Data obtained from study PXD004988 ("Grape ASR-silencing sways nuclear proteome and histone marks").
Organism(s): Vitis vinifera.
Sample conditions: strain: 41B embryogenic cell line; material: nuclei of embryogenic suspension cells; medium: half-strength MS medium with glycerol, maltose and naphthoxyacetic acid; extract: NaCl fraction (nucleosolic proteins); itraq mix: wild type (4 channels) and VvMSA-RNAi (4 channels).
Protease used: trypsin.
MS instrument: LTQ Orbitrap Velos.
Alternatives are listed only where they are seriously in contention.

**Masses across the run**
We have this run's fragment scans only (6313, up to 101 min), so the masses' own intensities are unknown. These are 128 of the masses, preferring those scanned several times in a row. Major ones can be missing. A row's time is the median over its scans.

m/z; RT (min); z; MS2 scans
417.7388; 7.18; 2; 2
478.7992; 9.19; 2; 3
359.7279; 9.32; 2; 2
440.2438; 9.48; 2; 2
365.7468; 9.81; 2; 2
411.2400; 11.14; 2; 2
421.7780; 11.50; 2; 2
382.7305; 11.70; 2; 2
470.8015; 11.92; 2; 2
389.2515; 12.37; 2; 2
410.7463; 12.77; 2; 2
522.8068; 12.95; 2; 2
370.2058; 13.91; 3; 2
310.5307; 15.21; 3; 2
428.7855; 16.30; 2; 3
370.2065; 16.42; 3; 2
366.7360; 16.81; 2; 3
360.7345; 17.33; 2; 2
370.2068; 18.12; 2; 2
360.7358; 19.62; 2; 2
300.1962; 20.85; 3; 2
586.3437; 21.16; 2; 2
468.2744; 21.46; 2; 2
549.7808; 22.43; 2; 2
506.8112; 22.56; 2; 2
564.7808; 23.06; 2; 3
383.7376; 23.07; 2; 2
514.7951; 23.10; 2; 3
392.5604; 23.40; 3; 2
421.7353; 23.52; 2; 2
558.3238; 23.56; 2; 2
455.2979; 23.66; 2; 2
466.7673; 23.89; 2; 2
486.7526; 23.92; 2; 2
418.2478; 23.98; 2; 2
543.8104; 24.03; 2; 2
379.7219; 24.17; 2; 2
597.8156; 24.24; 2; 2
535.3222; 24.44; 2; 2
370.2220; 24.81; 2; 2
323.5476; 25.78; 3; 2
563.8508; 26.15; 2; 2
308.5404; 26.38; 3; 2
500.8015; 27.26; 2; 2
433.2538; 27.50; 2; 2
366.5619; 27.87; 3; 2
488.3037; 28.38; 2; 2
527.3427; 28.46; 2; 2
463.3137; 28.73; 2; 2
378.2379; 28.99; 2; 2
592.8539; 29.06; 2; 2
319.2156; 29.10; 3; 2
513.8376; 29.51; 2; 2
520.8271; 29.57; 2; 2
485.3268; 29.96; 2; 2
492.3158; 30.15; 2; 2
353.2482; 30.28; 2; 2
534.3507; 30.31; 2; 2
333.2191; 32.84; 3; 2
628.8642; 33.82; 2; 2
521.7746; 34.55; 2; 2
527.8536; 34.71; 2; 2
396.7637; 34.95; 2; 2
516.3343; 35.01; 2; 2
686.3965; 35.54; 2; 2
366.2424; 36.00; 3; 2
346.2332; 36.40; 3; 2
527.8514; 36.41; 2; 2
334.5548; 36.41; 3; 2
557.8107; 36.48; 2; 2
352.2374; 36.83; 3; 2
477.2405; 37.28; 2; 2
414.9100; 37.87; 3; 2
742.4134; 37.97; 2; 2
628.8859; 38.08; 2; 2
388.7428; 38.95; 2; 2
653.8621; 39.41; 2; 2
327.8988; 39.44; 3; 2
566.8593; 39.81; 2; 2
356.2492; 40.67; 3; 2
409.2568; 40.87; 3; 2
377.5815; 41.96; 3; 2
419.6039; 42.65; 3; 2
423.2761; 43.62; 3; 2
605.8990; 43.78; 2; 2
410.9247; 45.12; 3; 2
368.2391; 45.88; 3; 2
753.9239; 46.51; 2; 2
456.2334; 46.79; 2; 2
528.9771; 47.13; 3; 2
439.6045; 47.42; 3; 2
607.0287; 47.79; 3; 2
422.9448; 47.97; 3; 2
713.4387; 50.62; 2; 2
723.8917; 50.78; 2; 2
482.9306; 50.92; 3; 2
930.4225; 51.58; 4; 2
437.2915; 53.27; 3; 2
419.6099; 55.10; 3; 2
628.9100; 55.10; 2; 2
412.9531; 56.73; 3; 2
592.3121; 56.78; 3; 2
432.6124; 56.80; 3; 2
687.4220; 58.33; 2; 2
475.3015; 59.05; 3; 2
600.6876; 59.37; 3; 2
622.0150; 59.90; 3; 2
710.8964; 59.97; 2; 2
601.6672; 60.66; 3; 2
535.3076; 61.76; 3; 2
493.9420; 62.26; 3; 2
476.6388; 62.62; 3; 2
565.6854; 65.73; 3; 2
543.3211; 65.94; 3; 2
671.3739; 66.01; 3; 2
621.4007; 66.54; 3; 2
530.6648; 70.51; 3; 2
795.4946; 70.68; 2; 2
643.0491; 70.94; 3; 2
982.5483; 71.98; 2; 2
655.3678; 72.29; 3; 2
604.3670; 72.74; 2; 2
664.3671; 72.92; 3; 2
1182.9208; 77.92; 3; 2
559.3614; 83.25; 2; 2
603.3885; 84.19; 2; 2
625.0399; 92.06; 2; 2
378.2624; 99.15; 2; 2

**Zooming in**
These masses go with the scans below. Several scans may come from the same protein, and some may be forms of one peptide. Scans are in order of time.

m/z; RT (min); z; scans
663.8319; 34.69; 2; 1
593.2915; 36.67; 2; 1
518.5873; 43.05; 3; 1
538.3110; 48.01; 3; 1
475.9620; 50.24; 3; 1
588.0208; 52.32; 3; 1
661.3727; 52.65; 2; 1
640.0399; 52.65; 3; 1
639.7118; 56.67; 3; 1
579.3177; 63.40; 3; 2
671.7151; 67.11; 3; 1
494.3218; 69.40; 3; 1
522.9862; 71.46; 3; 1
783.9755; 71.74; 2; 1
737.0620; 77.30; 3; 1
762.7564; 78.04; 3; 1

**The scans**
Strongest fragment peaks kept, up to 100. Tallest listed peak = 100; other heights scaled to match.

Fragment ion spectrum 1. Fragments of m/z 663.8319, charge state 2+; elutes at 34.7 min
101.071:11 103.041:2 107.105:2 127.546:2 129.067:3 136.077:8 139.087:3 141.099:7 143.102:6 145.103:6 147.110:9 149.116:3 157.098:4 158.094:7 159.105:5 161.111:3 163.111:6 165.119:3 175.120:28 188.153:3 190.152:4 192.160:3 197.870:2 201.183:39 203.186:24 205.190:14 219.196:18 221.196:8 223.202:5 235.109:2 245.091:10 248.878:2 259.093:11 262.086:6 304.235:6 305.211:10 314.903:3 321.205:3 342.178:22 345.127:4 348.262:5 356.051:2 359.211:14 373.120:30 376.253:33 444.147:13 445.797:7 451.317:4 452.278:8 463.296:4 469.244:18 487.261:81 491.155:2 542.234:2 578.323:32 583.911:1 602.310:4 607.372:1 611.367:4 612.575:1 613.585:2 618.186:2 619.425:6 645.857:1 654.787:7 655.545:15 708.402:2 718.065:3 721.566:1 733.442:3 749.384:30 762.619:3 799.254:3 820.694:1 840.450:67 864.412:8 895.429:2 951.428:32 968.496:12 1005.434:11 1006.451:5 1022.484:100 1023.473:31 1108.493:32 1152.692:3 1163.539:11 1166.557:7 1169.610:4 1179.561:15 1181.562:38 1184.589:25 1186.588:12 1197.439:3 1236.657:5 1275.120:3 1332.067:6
Fragment assignments: 101.071 imm Q, 158.094 y1-NH3, 175.120 y1, 342.178 y3-NH3, 348.262 a1, 359.211 y3, 376.253 b1, 463.296 b2, 469.244 y4-H2O, 487.261 y4, 578.323 b3, 602.310 y5, 749.384 y6, 840.450 b5, 864.412 y7, 951.428 y8, 968.496 b6
Best hit: (itraq8)-ASDFDQPSR - 0.99

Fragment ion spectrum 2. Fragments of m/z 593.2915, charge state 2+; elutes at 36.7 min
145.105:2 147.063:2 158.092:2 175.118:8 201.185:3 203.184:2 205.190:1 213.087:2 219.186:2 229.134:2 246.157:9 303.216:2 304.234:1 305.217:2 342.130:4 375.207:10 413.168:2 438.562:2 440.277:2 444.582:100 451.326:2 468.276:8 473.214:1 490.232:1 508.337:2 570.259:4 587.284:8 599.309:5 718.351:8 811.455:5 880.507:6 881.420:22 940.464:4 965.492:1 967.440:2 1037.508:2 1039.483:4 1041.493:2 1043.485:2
Fragment assignments: 158.092 y1-NH3, 175.118 y1, 229.134 y2-NH3, 246.157 y2, 305.217 intact tag, 342.130 internal PDE, 375.207 y3, 413.168 internal PDEA, 440.277 a1, 468.276 b1, 473.214 y4-NH3, 490.232 y4, 570.259 y5-NH3, 587.284 y5, 599.309 b2, 718.351 y6, 940.464 b5
Best hit: (itraq8)-YMPDEAR - 0.90

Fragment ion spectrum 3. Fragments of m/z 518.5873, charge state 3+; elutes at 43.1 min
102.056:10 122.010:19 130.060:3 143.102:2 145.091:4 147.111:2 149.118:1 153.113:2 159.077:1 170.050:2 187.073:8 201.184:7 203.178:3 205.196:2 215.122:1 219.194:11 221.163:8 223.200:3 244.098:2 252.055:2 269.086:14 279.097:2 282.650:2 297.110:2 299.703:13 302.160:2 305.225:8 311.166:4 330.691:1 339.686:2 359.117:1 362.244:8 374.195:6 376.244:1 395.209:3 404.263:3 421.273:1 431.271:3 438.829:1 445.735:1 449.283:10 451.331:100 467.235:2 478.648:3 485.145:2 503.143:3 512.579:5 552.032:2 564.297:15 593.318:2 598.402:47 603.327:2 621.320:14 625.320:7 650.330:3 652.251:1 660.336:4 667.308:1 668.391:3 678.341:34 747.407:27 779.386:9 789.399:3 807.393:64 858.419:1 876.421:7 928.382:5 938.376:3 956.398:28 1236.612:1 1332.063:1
Fragment assignments: 102.056 imm E, 159.077 internal GE-CO, 187.073 internal GE, 244.098 internal GGE, 299.703 y2^2+, 362.244 b1, 374.195 y3^2+, 421.273 a2, 431.271 b2-H2O, 449.283 b2, 451.331 y1, 467.235 y5^2+, 512.579 p-H2O^3+, 564.297 b3, 598.402 y2, 603.327 b4-H2O, 621.320 b4, 660.336 b5-H2O, 678.341 b5, 747.407 y3, 789.399 b6-H2O, 807.393 b6, 858.419 y4-H2O, 876.421 y4, 938.376 b7-H2O, 956.398 b7
Best hit: (itraq8)-GSN(deam)GGEC(mmts)FK(itraq8) - 0.99

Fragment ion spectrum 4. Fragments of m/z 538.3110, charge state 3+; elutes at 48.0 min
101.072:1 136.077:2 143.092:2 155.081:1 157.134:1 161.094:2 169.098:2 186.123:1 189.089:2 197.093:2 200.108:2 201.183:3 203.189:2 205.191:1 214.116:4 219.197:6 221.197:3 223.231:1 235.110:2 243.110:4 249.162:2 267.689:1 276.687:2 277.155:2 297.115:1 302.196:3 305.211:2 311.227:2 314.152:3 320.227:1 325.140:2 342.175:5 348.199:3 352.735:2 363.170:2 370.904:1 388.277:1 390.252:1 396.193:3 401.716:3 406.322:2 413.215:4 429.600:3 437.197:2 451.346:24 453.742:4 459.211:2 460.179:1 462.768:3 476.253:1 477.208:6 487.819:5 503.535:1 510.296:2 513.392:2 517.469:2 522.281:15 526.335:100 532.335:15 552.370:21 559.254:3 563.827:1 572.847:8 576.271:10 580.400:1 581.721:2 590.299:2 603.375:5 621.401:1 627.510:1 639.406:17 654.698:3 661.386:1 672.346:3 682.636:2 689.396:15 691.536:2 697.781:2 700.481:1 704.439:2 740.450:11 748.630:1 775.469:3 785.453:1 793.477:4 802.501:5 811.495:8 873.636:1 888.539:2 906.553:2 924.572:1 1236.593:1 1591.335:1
Fragment assignments: 101.072 imm Q, 136.077 imm Y, 186.123 a2, 197.093 b2-NH3, 214.116 b2, 267.689 y2-H2O^2+, 276.687 y2^2+, 305.211 intact tag, 314.152 internal NQA, 325.140 b3-NH3, 342.175 b3, 348.199 internal AYI, 363.170 internal QAY, 396.193 b4-NH3, 413.215 b4, 476.253 internal QAYI, 477.208 internal NQAY, 552.370 y2, 559.254 b5-NH3, 576.271 b5, 621.401 y3-H2O, 639.406 y3, 672.346 b6-NH3, 740.450 y4, 793.477 y5-H2O, 811.495 y5, 906.553 y6-H2O, 924.572 y6
Best hit: VNQAYIIATSTK(itraq8) - 0.99

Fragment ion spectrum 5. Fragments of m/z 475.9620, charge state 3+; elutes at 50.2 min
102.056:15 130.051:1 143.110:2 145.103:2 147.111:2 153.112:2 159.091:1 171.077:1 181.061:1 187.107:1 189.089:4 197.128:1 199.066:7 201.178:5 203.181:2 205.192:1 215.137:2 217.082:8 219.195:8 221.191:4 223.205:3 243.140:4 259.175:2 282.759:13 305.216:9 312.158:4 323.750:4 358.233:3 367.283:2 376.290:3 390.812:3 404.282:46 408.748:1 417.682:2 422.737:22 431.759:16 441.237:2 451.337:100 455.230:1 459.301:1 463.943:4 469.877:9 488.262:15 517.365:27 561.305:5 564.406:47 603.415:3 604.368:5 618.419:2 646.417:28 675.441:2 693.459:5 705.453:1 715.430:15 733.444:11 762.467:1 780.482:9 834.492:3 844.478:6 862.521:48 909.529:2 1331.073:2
Fragment assignments: 102.056 imm E, 305.216 intact tag, 376.290 a1, 404.282 b1, 517.365 b2, 564.406 y2, 618.419 a3, 646.417 b3, 675.441 y3-H2O, 693.459 y3, 705.453 a4, 715.430 b4-H2O, 733.444 b4, 762.467 y4-H2O, 780.482 y4, 844.478 b5-H2O, 909.529 y5
Best hit: (itraq8)-VLESEIK(itraq8) - 0.98

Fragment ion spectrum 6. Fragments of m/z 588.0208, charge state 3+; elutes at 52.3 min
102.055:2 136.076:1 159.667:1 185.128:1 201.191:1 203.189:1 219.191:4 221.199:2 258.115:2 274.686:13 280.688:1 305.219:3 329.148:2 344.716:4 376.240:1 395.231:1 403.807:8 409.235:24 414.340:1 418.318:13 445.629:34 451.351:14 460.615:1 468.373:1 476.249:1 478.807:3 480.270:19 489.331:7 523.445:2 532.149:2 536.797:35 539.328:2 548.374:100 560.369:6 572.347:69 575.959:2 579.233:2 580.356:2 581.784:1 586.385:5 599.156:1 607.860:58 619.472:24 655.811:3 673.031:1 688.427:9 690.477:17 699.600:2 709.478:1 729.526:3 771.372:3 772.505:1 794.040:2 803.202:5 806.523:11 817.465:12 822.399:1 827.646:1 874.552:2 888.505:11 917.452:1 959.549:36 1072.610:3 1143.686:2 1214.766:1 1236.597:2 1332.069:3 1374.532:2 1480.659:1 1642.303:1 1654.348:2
Fragment assignments: 102.055 imm E, 274.686 y2^2+, 329.148 internal AQE, 489.331 b2, 548.374 y2, 560.369 b3, 688.427 b4, 817.465 b5, 874.552 y6, 888.505 b6, 959.549 b7, 1072.610 b8, 1143.686 b9
Best hit: (itraq8)-LAAQEAALAAPK(itraq8) - 0.90

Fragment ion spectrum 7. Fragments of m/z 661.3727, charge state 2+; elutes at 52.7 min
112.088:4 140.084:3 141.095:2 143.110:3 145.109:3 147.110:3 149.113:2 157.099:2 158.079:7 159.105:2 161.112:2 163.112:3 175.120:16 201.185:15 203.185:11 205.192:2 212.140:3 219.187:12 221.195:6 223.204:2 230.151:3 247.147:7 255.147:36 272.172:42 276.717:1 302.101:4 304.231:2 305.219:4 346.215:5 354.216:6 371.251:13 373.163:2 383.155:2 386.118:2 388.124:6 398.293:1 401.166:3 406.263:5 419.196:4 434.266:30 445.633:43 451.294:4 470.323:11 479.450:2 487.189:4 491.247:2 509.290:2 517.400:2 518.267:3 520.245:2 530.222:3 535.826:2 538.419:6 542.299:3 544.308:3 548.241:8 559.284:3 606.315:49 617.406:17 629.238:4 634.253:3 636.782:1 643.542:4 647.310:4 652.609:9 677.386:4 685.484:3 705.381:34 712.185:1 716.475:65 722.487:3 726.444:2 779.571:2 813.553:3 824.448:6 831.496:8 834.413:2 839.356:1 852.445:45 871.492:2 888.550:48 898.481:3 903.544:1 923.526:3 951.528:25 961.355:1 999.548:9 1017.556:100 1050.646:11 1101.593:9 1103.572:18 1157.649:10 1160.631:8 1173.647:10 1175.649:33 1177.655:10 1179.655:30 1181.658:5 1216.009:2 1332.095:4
Fragment assignments: 112.088 imm R-NH3, 175.120 y1, 255.147 y2-NH3, 272.172 y2, 305.219 intact tag, 346.215 internal VFV, 354.216 y3-NH3, 371.251 y3, 406.263 a1, 419.196 internal GDVF, 434.266 b1, 470.323 y4, 606.315 b3, 617.406 y5, 677.386 a4, 705.381 b4, 716.475 y6, 831.496 y7, 834.413 b5-H2O, 852.445 b5, 871.492 y8-NH3, 923.526 a6, 951.528 b6
Best hit: (itraq8)-EGDVFVVPR - 0.99

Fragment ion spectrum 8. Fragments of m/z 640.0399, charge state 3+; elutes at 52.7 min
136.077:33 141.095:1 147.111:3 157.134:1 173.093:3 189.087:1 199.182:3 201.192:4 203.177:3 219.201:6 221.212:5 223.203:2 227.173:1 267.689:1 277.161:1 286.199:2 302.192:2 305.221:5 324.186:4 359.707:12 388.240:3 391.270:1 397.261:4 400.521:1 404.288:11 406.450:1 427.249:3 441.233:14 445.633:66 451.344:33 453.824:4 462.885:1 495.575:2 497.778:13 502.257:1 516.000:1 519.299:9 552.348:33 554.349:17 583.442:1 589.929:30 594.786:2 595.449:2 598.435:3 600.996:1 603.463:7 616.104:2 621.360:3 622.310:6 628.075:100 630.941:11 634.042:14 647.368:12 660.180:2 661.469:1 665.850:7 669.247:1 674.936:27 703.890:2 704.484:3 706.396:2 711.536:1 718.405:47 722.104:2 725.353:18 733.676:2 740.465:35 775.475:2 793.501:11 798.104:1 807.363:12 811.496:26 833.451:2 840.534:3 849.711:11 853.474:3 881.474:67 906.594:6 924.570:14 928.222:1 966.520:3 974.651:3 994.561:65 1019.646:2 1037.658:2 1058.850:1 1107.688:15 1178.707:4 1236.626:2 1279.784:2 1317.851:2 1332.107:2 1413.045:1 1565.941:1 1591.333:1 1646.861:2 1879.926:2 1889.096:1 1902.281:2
Relative to scan 4, this peptide measures about 305.19 Da heavier. The peaks in common include scan 4's y4, y5 and y6. Moved by the same mass: scan 4's b2 to 519.299, b3 to 647.368, b4 to 718.405, b5 to 881.474.
Fragment assignments: 136.077 imm Y, 173.093 internal AT, 189.087 internal TS, 199.182 internal II-CO, 227.173 internal II, 267.689 y2-H2O^2+, 277.161 internal YI, 404.288 b1, 519.299 b2, 552.348 y2, 634.042 p-H2O^3+, 647.368 b3, 718.405 b4, 740.465 y4, 793.501 y5-H2O, 811.496 y5, 853.474 a5, 881.474 b5, 906.594 y6-H2O, 924.570 y6, 994.561 b6, 1019.646 y7-H2O, 1037.658 y7, 1178.707 b8
Best hit: (itraq8)-VN(deam)QAYIIATSTK(itraq8) - 0.98

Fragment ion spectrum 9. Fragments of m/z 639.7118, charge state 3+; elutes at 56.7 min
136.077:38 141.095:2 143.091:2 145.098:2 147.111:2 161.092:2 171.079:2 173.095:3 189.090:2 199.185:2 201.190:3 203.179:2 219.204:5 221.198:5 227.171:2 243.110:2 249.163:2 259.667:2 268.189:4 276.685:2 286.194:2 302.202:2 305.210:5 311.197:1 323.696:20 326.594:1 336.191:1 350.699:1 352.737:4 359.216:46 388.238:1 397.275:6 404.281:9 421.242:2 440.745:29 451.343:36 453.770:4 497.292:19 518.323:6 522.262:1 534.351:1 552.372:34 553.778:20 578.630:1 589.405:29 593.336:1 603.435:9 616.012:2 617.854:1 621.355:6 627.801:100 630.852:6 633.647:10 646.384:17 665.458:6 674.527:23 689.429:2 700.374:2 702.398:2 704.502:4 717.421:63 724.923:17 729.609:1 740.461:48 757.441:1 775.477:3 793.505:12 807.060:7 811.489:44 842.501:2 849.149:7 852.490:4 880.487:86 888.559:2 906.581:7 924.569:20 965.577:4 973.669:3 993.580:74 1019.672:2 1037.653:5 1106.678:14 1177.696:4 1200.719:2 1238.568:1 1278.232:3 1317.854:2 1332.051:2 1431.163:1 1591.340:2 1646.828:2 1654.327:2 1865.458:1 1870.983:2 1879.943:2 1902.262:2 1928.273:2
Compared with scan 4, this peptide measures about 304.20 Da heavier. The peaks in common include that scan's y2, y2^2+, y4, y5 and y6. Moved by the same mass: scan 4's b2 to 518.323, b3 to 646.384, b4 to 717.421, b5 to 880.487.
Fragment assignments: 136.077 imm Y, 145.098 internal AT-CO, 161.092 internal TS-CO, 171.079 internal TS-H2O, 173.095 internal AT, 189.090 internal TS, 243.110 internal NQ, 276.685 y2^2+, 305.210 intact tag, 311.197 y3-H2O^2+, 404.281 b1, 518.323 b2, 534.351 y2-H2O, 552.372 y2, 646.384 b3, 689.429 a4, 717.421 b4, 740.461 y4, 757.441 y11^2+, 811.489 y5, 852.490 a5, 880.487 b5, 906.581 y6-H2O, 924.569 y6, 965.577 a6, 993.580 b6, 1019.672 y7-H2O, 1037.653 y7, 1106.678 b7, 1177.696 b8, 1200.719 y8
Best hit: (itraq8)-VNQAYIIATSTK(itraq8) - 0.99

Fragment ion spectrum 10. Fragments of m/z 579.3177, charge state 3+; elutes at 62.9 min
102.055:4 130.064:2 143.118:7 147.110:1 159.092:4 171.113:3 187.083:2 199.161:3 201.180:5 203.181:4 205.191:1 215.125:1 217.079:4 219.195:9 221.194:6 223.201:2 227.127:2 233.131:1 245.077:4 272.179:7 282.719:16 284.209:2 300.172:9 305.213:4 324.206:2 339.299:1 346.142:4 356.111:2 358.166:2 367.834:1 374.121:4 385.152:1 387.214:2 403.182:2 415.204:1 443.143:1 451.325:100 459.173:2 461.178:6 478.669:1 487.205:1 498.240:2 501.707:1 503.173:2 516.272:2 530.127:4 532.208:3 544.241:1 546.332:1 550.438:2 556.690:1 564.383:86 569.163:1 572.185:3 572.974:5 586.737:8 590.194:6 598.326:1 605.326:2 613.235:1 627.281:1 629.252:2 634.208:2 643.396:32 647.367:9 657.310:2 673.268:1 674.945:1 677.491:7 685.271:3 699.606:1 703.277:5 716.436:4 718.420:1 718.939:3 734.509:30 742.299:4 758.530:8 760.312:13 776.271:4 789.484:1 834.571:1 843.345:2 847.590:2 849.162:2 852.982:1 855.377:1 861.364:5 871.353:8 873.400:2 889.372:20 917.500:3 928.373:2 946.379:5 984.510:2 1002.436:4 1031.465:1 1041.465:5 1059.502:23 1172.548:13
Fragment assignments: 102.055 imm E, 143.118 internal LG-CO, 159.092 imm W, 171.113 internal LG, 217.079 internal SE, 245.077 internal ED, 272.179 a2, 300.172 b2, 305.213 intact tag, 356.111 internal EED-H2O, 358.166 internal DEL, 374.121 internal EED, 387.214 b3, 451.325 y1, 487.205 internal EDEL, 498.240 b4-H2O, 532.208 internal WSEE, 546.332 y7^2+, 564.383 y2, 627.281 b5-H2O, 677.491 y3, 734.509 y4, 742.299 b6-H2O, 760.312 b6, 847.590 y5, 861.364 a7, 871.353 b7-H2O, 889.372 b7, 1002.436 b8, 1031.465 a9, 1041.465 b9-H2O, 1059.502 b9, 1172.548 b10
Best hit: IWSEEDELGILK(itraq8) - 0.99

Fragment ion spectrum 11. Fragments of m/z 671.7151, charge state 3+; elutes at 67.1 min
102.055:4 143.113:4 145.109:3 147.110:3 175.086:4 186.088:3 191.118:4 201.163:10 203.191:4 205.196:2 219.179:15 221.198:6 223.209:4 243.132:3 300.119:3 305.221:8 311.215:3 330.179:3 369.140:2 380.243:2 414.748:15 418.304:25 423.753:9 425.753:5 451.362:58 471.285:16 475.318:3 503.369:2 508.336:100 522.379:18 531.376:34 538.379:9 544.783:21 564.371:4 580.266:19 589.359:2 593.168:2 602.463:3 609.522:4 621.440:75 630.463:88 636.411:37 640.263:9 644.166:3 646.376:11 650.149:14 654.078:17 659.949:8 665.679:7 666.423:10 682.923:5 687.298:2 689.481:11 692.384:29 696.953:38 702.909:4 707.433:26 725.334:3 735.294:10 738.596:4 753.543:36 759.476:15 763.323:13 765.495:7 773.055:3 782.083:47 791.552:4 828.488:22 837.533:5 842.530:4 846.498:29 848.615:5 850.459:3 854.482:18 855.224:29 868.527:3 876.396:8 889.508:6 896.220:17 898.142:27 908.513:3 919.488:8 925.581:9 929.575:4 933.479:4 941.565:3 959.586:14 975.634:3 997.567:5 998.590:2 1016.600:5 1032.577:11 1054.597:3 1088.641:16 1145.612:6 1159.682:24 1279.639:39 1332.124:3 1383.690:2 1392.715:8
Fragment assignments: 300.119 internal PN(deam)S, 311.215 y3^2+, 418.304 b1, 503.369 a2, 508.336 y2, 531.376 b2, 593.168 internal PN(deam)SSC(mmts)G, 602.463 a3, 621.440 y3, 630.463 b3, 791.552 y5, 842.530 b5, 929.575 b6, 997.567 y7, 998.590 b7-H2O, 1016.600 b7, 1279.639 b10, 1383.690 y11, 1392.715 b11
Best hit: (itraq8)-LIVPN(deam)SSC(mmts)GGIIGK(itraq8) - 0.98

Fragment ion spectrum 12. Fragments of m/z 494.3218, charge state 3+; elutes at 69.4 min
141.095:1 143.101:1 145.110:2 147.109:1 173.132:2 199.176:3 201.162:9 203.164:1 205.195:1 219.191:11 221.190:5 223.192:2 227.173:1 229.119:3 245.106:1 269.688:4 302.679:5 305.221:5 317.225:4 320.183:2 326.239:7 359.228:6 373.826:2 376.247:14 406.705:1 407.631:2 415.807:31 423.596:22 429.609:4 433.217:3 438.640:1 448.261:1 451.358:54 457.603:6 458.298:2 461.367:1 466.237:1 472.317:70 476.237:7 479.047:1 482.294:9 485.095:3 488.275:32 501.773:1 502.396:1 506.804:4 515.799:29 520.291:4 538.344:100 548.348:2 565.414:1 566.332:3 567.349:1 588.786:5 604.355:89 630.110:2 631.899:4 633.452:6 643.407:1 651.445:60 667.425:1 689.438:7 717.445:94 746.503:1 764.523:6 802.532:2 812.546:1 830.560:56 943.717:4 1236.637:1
Fragment assignments: 227.173 internal LI, 229.119 internal ID, 269.688 y2^2+, 317.225 y3-H2O^2+, 376.247 b1, 538.344 y2, 604.355 b3, 651.445 y3, 717.445 b4, 746.503 y4-H2O, 764.523 y4, 802.532 a5, 812.546 b5-H2O, 830.560 b5
Best hit: (itraq8)-AIDLILSK(itraq8) - 0.45 or (itraq8)-ALDLIISK(itraq8) - 0.45
The sequence fits with Ile and with Leu.

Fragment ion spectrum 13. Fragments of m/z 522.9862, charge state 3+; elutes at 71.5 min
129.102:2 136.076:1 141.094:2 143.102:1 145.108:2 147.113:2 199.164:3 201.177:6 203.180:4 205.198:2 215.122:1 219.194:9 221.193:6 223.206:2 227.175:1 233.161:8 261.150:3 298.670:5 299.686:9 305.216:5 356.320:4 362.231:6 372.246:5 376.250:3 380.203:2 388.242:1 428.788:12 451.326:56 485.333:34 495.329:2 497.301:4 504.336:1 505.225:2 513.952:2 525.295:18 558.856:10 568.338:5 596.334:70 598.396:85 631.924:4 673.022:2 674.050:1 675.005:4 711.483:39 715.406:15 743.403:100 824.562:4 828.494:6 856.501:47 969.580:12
Fragment assignments: 136.076 imm Y, 227.175 internal IL, 299.686 y2^2+, 305.216 intact tag, 362.231 b1, 451.326 y1, 497.301 a2, 525.295 b2, 568.338 a3, 596.334 b3, 598.396 y2, 711.483 y3, 715.406 a4, 743.403 b4, 824.562 y4, 828.494 a5, 856.501 b5, 969.580 b6
Best hit: (itraq8)-GYAFILFK(itraq8) - 0.99

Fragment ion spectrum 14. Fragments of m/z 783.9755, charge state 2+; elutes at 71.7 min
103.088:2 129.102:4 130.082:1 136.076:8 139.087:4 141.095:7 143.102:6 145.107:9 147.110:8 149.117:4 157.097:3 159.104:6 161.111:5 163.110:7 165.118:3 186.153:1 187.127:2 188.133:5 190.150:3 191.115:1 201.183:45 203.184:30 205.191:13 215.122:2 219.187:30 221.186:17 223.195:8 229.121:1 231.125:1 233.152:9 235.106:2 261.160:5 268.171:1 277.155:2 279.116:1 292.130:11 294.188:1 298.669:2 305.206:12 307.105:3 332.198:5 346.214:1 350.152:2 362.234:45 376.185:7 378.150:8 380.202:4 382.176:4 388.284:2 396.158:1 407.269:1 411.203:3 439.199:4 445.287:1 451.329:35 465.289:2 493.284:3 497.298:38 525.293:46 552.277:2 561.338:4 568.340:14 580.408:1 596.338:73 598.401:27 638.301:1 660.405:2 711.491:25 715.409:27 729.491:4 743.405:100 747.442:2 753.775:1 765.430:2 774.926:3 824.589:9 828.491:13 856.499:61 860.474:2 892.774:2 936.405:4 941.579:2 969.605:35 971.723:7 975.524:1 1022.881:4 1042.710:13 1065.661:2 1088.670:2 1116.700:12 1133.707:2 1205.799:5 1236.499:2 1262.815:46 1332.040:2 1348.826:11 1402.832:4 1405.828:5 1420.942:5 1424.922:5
The same neutral mass as scan 13, in a different charge state and at about the same time. The peaks in common include scan 13's b1, b2, b3, b4, b5, y1, y2 and y3.
Fragment assignments: 136.076 imm Y, 261.160 internal FI, 332.198 internal AFI, 362.234 b1, 382.176 internal YAF, 445.287 internal AFIL, 451.329 y1, 497.298 a2, 525.293 b2, 568.340 a3, 596.338 b3, 598.401 y2, 711.491 y3, 715.409 a4, 743.405 b4, 824.589 y4, 856.499 b5, 941.579 a6, 969.605 b6, 1042.710 y6, 1088.670 a7, 1116.700 b7
Best hit: (itraq8)-GYAFILFK(itraq8) - 0.99

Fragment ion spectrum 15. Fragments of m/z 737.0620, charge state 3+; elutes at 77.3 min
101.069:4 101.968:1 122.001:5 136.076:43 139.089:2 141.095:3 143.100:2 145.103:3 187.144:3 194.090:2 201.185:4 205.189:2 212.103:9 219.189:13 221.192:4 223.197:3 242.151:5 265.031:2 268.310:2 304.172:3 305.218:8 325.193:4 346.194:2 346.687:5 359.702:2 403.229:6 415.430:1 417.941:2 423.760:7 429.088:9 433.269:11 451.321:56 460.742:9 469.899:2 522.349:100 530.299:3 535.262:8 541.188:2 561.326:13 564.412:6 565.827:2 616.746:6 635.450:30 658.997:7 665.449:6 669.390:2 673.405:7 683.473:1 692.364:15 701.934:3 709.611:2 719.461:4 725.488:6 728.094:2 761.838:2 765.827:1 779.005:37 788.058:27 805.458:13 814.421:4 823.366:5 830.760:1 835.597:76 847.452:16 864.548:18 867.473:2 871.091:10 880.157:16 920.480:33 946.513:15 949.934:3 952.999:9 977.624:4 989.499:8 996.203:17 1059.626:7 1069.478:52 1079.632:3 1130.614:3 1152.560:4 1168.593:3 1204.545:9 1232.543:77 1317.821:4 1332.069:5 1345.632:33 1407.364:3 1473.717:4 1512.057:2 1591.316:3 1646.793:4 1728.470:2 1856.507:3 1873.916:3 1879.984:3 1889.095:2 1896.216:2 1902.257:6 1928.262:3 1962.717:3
Fragment assignments: 101.069 imm Q, 136.076 imm Y, 242.151 internal IQ, 265.031 internal DC(mmts), 305.218 intact tag, 423.760 y5-H2O^2+, 433.269 b1, 451.321 y1, 522.349 y2, 561.326 b2, 635.450 y3, 692.364 b3, 719.461 y4-NH3, 805.458 b4, 864.548 y5, 920.480 b5, 977.624 y6, 1069.478 b6, 1204.545 a7, 1232.543 b7, 1345.632 b8, 1473.717 b9
Best hit: (itraq8)-QQMIDC(mmts)YIQTLAK(itraq8) - 0.90

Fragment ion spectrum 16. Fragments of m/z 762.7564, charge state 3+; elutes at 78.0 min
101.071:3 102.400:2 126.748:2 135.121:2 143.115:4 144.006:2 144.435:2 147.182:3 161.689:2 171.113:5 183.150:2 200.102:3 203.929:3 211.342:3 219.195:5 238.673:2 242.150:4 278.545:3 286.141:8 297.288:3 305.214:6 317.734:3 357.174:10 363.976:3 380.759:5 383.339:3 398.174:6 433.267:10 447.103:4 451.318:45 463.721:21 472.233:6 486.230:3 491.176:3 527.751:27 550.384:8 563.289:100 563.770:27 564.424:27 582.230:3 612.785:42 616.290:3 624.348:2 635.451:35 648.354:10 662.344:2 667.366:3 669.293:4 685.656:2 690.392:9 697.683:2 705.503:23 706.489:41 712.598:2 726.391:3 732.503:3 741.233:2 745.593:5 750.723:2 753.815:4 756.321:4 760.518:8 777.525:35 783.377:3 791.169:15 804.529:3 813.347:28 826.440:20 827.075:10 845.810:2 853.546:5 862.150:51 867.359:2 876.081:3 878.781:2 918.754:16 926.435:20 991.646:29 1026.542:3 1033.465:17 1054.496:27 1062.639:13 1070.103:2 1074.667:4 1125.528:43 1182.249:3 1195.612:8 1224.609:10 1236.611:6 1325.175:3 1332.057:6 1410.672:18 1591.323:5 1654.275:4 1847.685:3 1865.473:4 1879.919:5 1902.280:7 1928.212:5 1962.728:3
Fragment assignments: 101.071 imm Q, 242.150 internal AVA, 286.141 internal VAD, 305.214 intact tag, 357.174 internal AVAD, 380.759 y5-NH3^2+, 433.267 b1, 451.318 y1, 564.424 y2, 635.451 y3, 669.293 b3, 706.489 y4, 756.321 b4, 777.525 y5, 813.347 b5, 926.435 b6, 991.646 y7, 1054.496 b7, 1062.639 y8, 1125.528 b8, 1224.609 b9, 1410.672 b11
Best hit: (itraq8)-QC(mmts)SSGLQAVADVAAAIK(itraq8) - 0.90

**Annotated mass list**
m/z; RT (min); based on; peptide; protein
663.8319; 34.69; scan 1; (itraq8)-ASDFDQPSR; Eukaryotic translation initiation factor 4B2 (A0ABY9BD77)
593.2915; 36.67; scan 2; (itraq8)-YMPDEAR; Eukaryotic translation initiation factor 4C (A0A438GDB6)
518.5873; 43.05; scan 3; (itraq8)-GSN(deam)GGEC(mmts)FK(itraq8); Glycine-rich RNA-binding protein RZ1A (F6HW88)
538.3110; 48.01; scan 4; VNQAYIIATSTK(itraq8); Large ribosomal subunit protein uL6 N-terminal domain-containing protein (A0ABY9D6N5)
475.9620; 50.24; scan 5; (itraq8)-VLESEIK(itraq8); Mitochondrial glycoprotein (A0ABY9D0Y0)
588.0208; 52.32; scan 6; (itraq8)-LAAQEAALAAPK(itraq8); Uncharacterized protein (D7T9S3)
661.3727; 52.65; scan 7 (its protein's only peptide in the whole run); (itraq8)-EGDVFVVPR; Cupin type-1 domain-containing protein (A0ABY9BSQ1) (rests on one peptide)
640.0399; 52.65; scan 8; (itraq8)-VN(deam)QAYIIATSTK(itraq8); Large ribosomal subunit protein uL6 N-terminal domain-containing protein (A0ABY9D6N5)
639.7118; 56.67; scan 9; (itraq8)-VNQAYIIATSTK(itraq8); Large ribosomal subunit protein uL6 N-terminal domain-containing protein (A0ABY9D6N5)
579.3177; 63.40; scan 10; IWSEEDELGILK(itraq8); Glabrous enhancer-binding protein-like DBD domain-containing protein (A0ABY9CKZ9)
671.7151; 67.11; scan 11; (itraq8)-LIVPN(deam)SSC(mmts)GGIIGK(itraq8); K Homology domain-containing protein (A0ABY9D0T5)
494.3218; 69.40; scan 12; (itraq8)-AIDLILSK(itraq8) (I or L uncertain); K Homology domain-containing protein (A0ABY9D0T5)
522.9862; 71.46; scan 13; (itraq8)-GYAFILFK(itraq8); RRM domain-containing protein (F6HA68)
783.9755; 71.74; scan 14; (itraq8)-GYAFILFK(itraq8); RRM domain-containing protein (F6HA68)
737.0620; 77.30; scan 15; (itraq8)-QQMIDC(mmts)YIQTLAK(itraq8); MORF/ORRM1/DAG-like MORF domain-containing protein (A0ABY9BXG0)
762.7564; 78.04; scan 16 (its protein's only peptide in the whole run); (itraq8)-QC(mmts)SSGLQAVADVAAAIK(itraq8); acetyl-CoA C-acyltransferase (A5BXL8) (rests on one peptide)

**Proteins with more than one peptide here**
- Scans 11 and 12: 2 peptides of K Homology domain-containing protein (VitviT2T_019524, A0ABY9D0T5). These scans cover residues 190-203 and 248-255 of its 375 residues.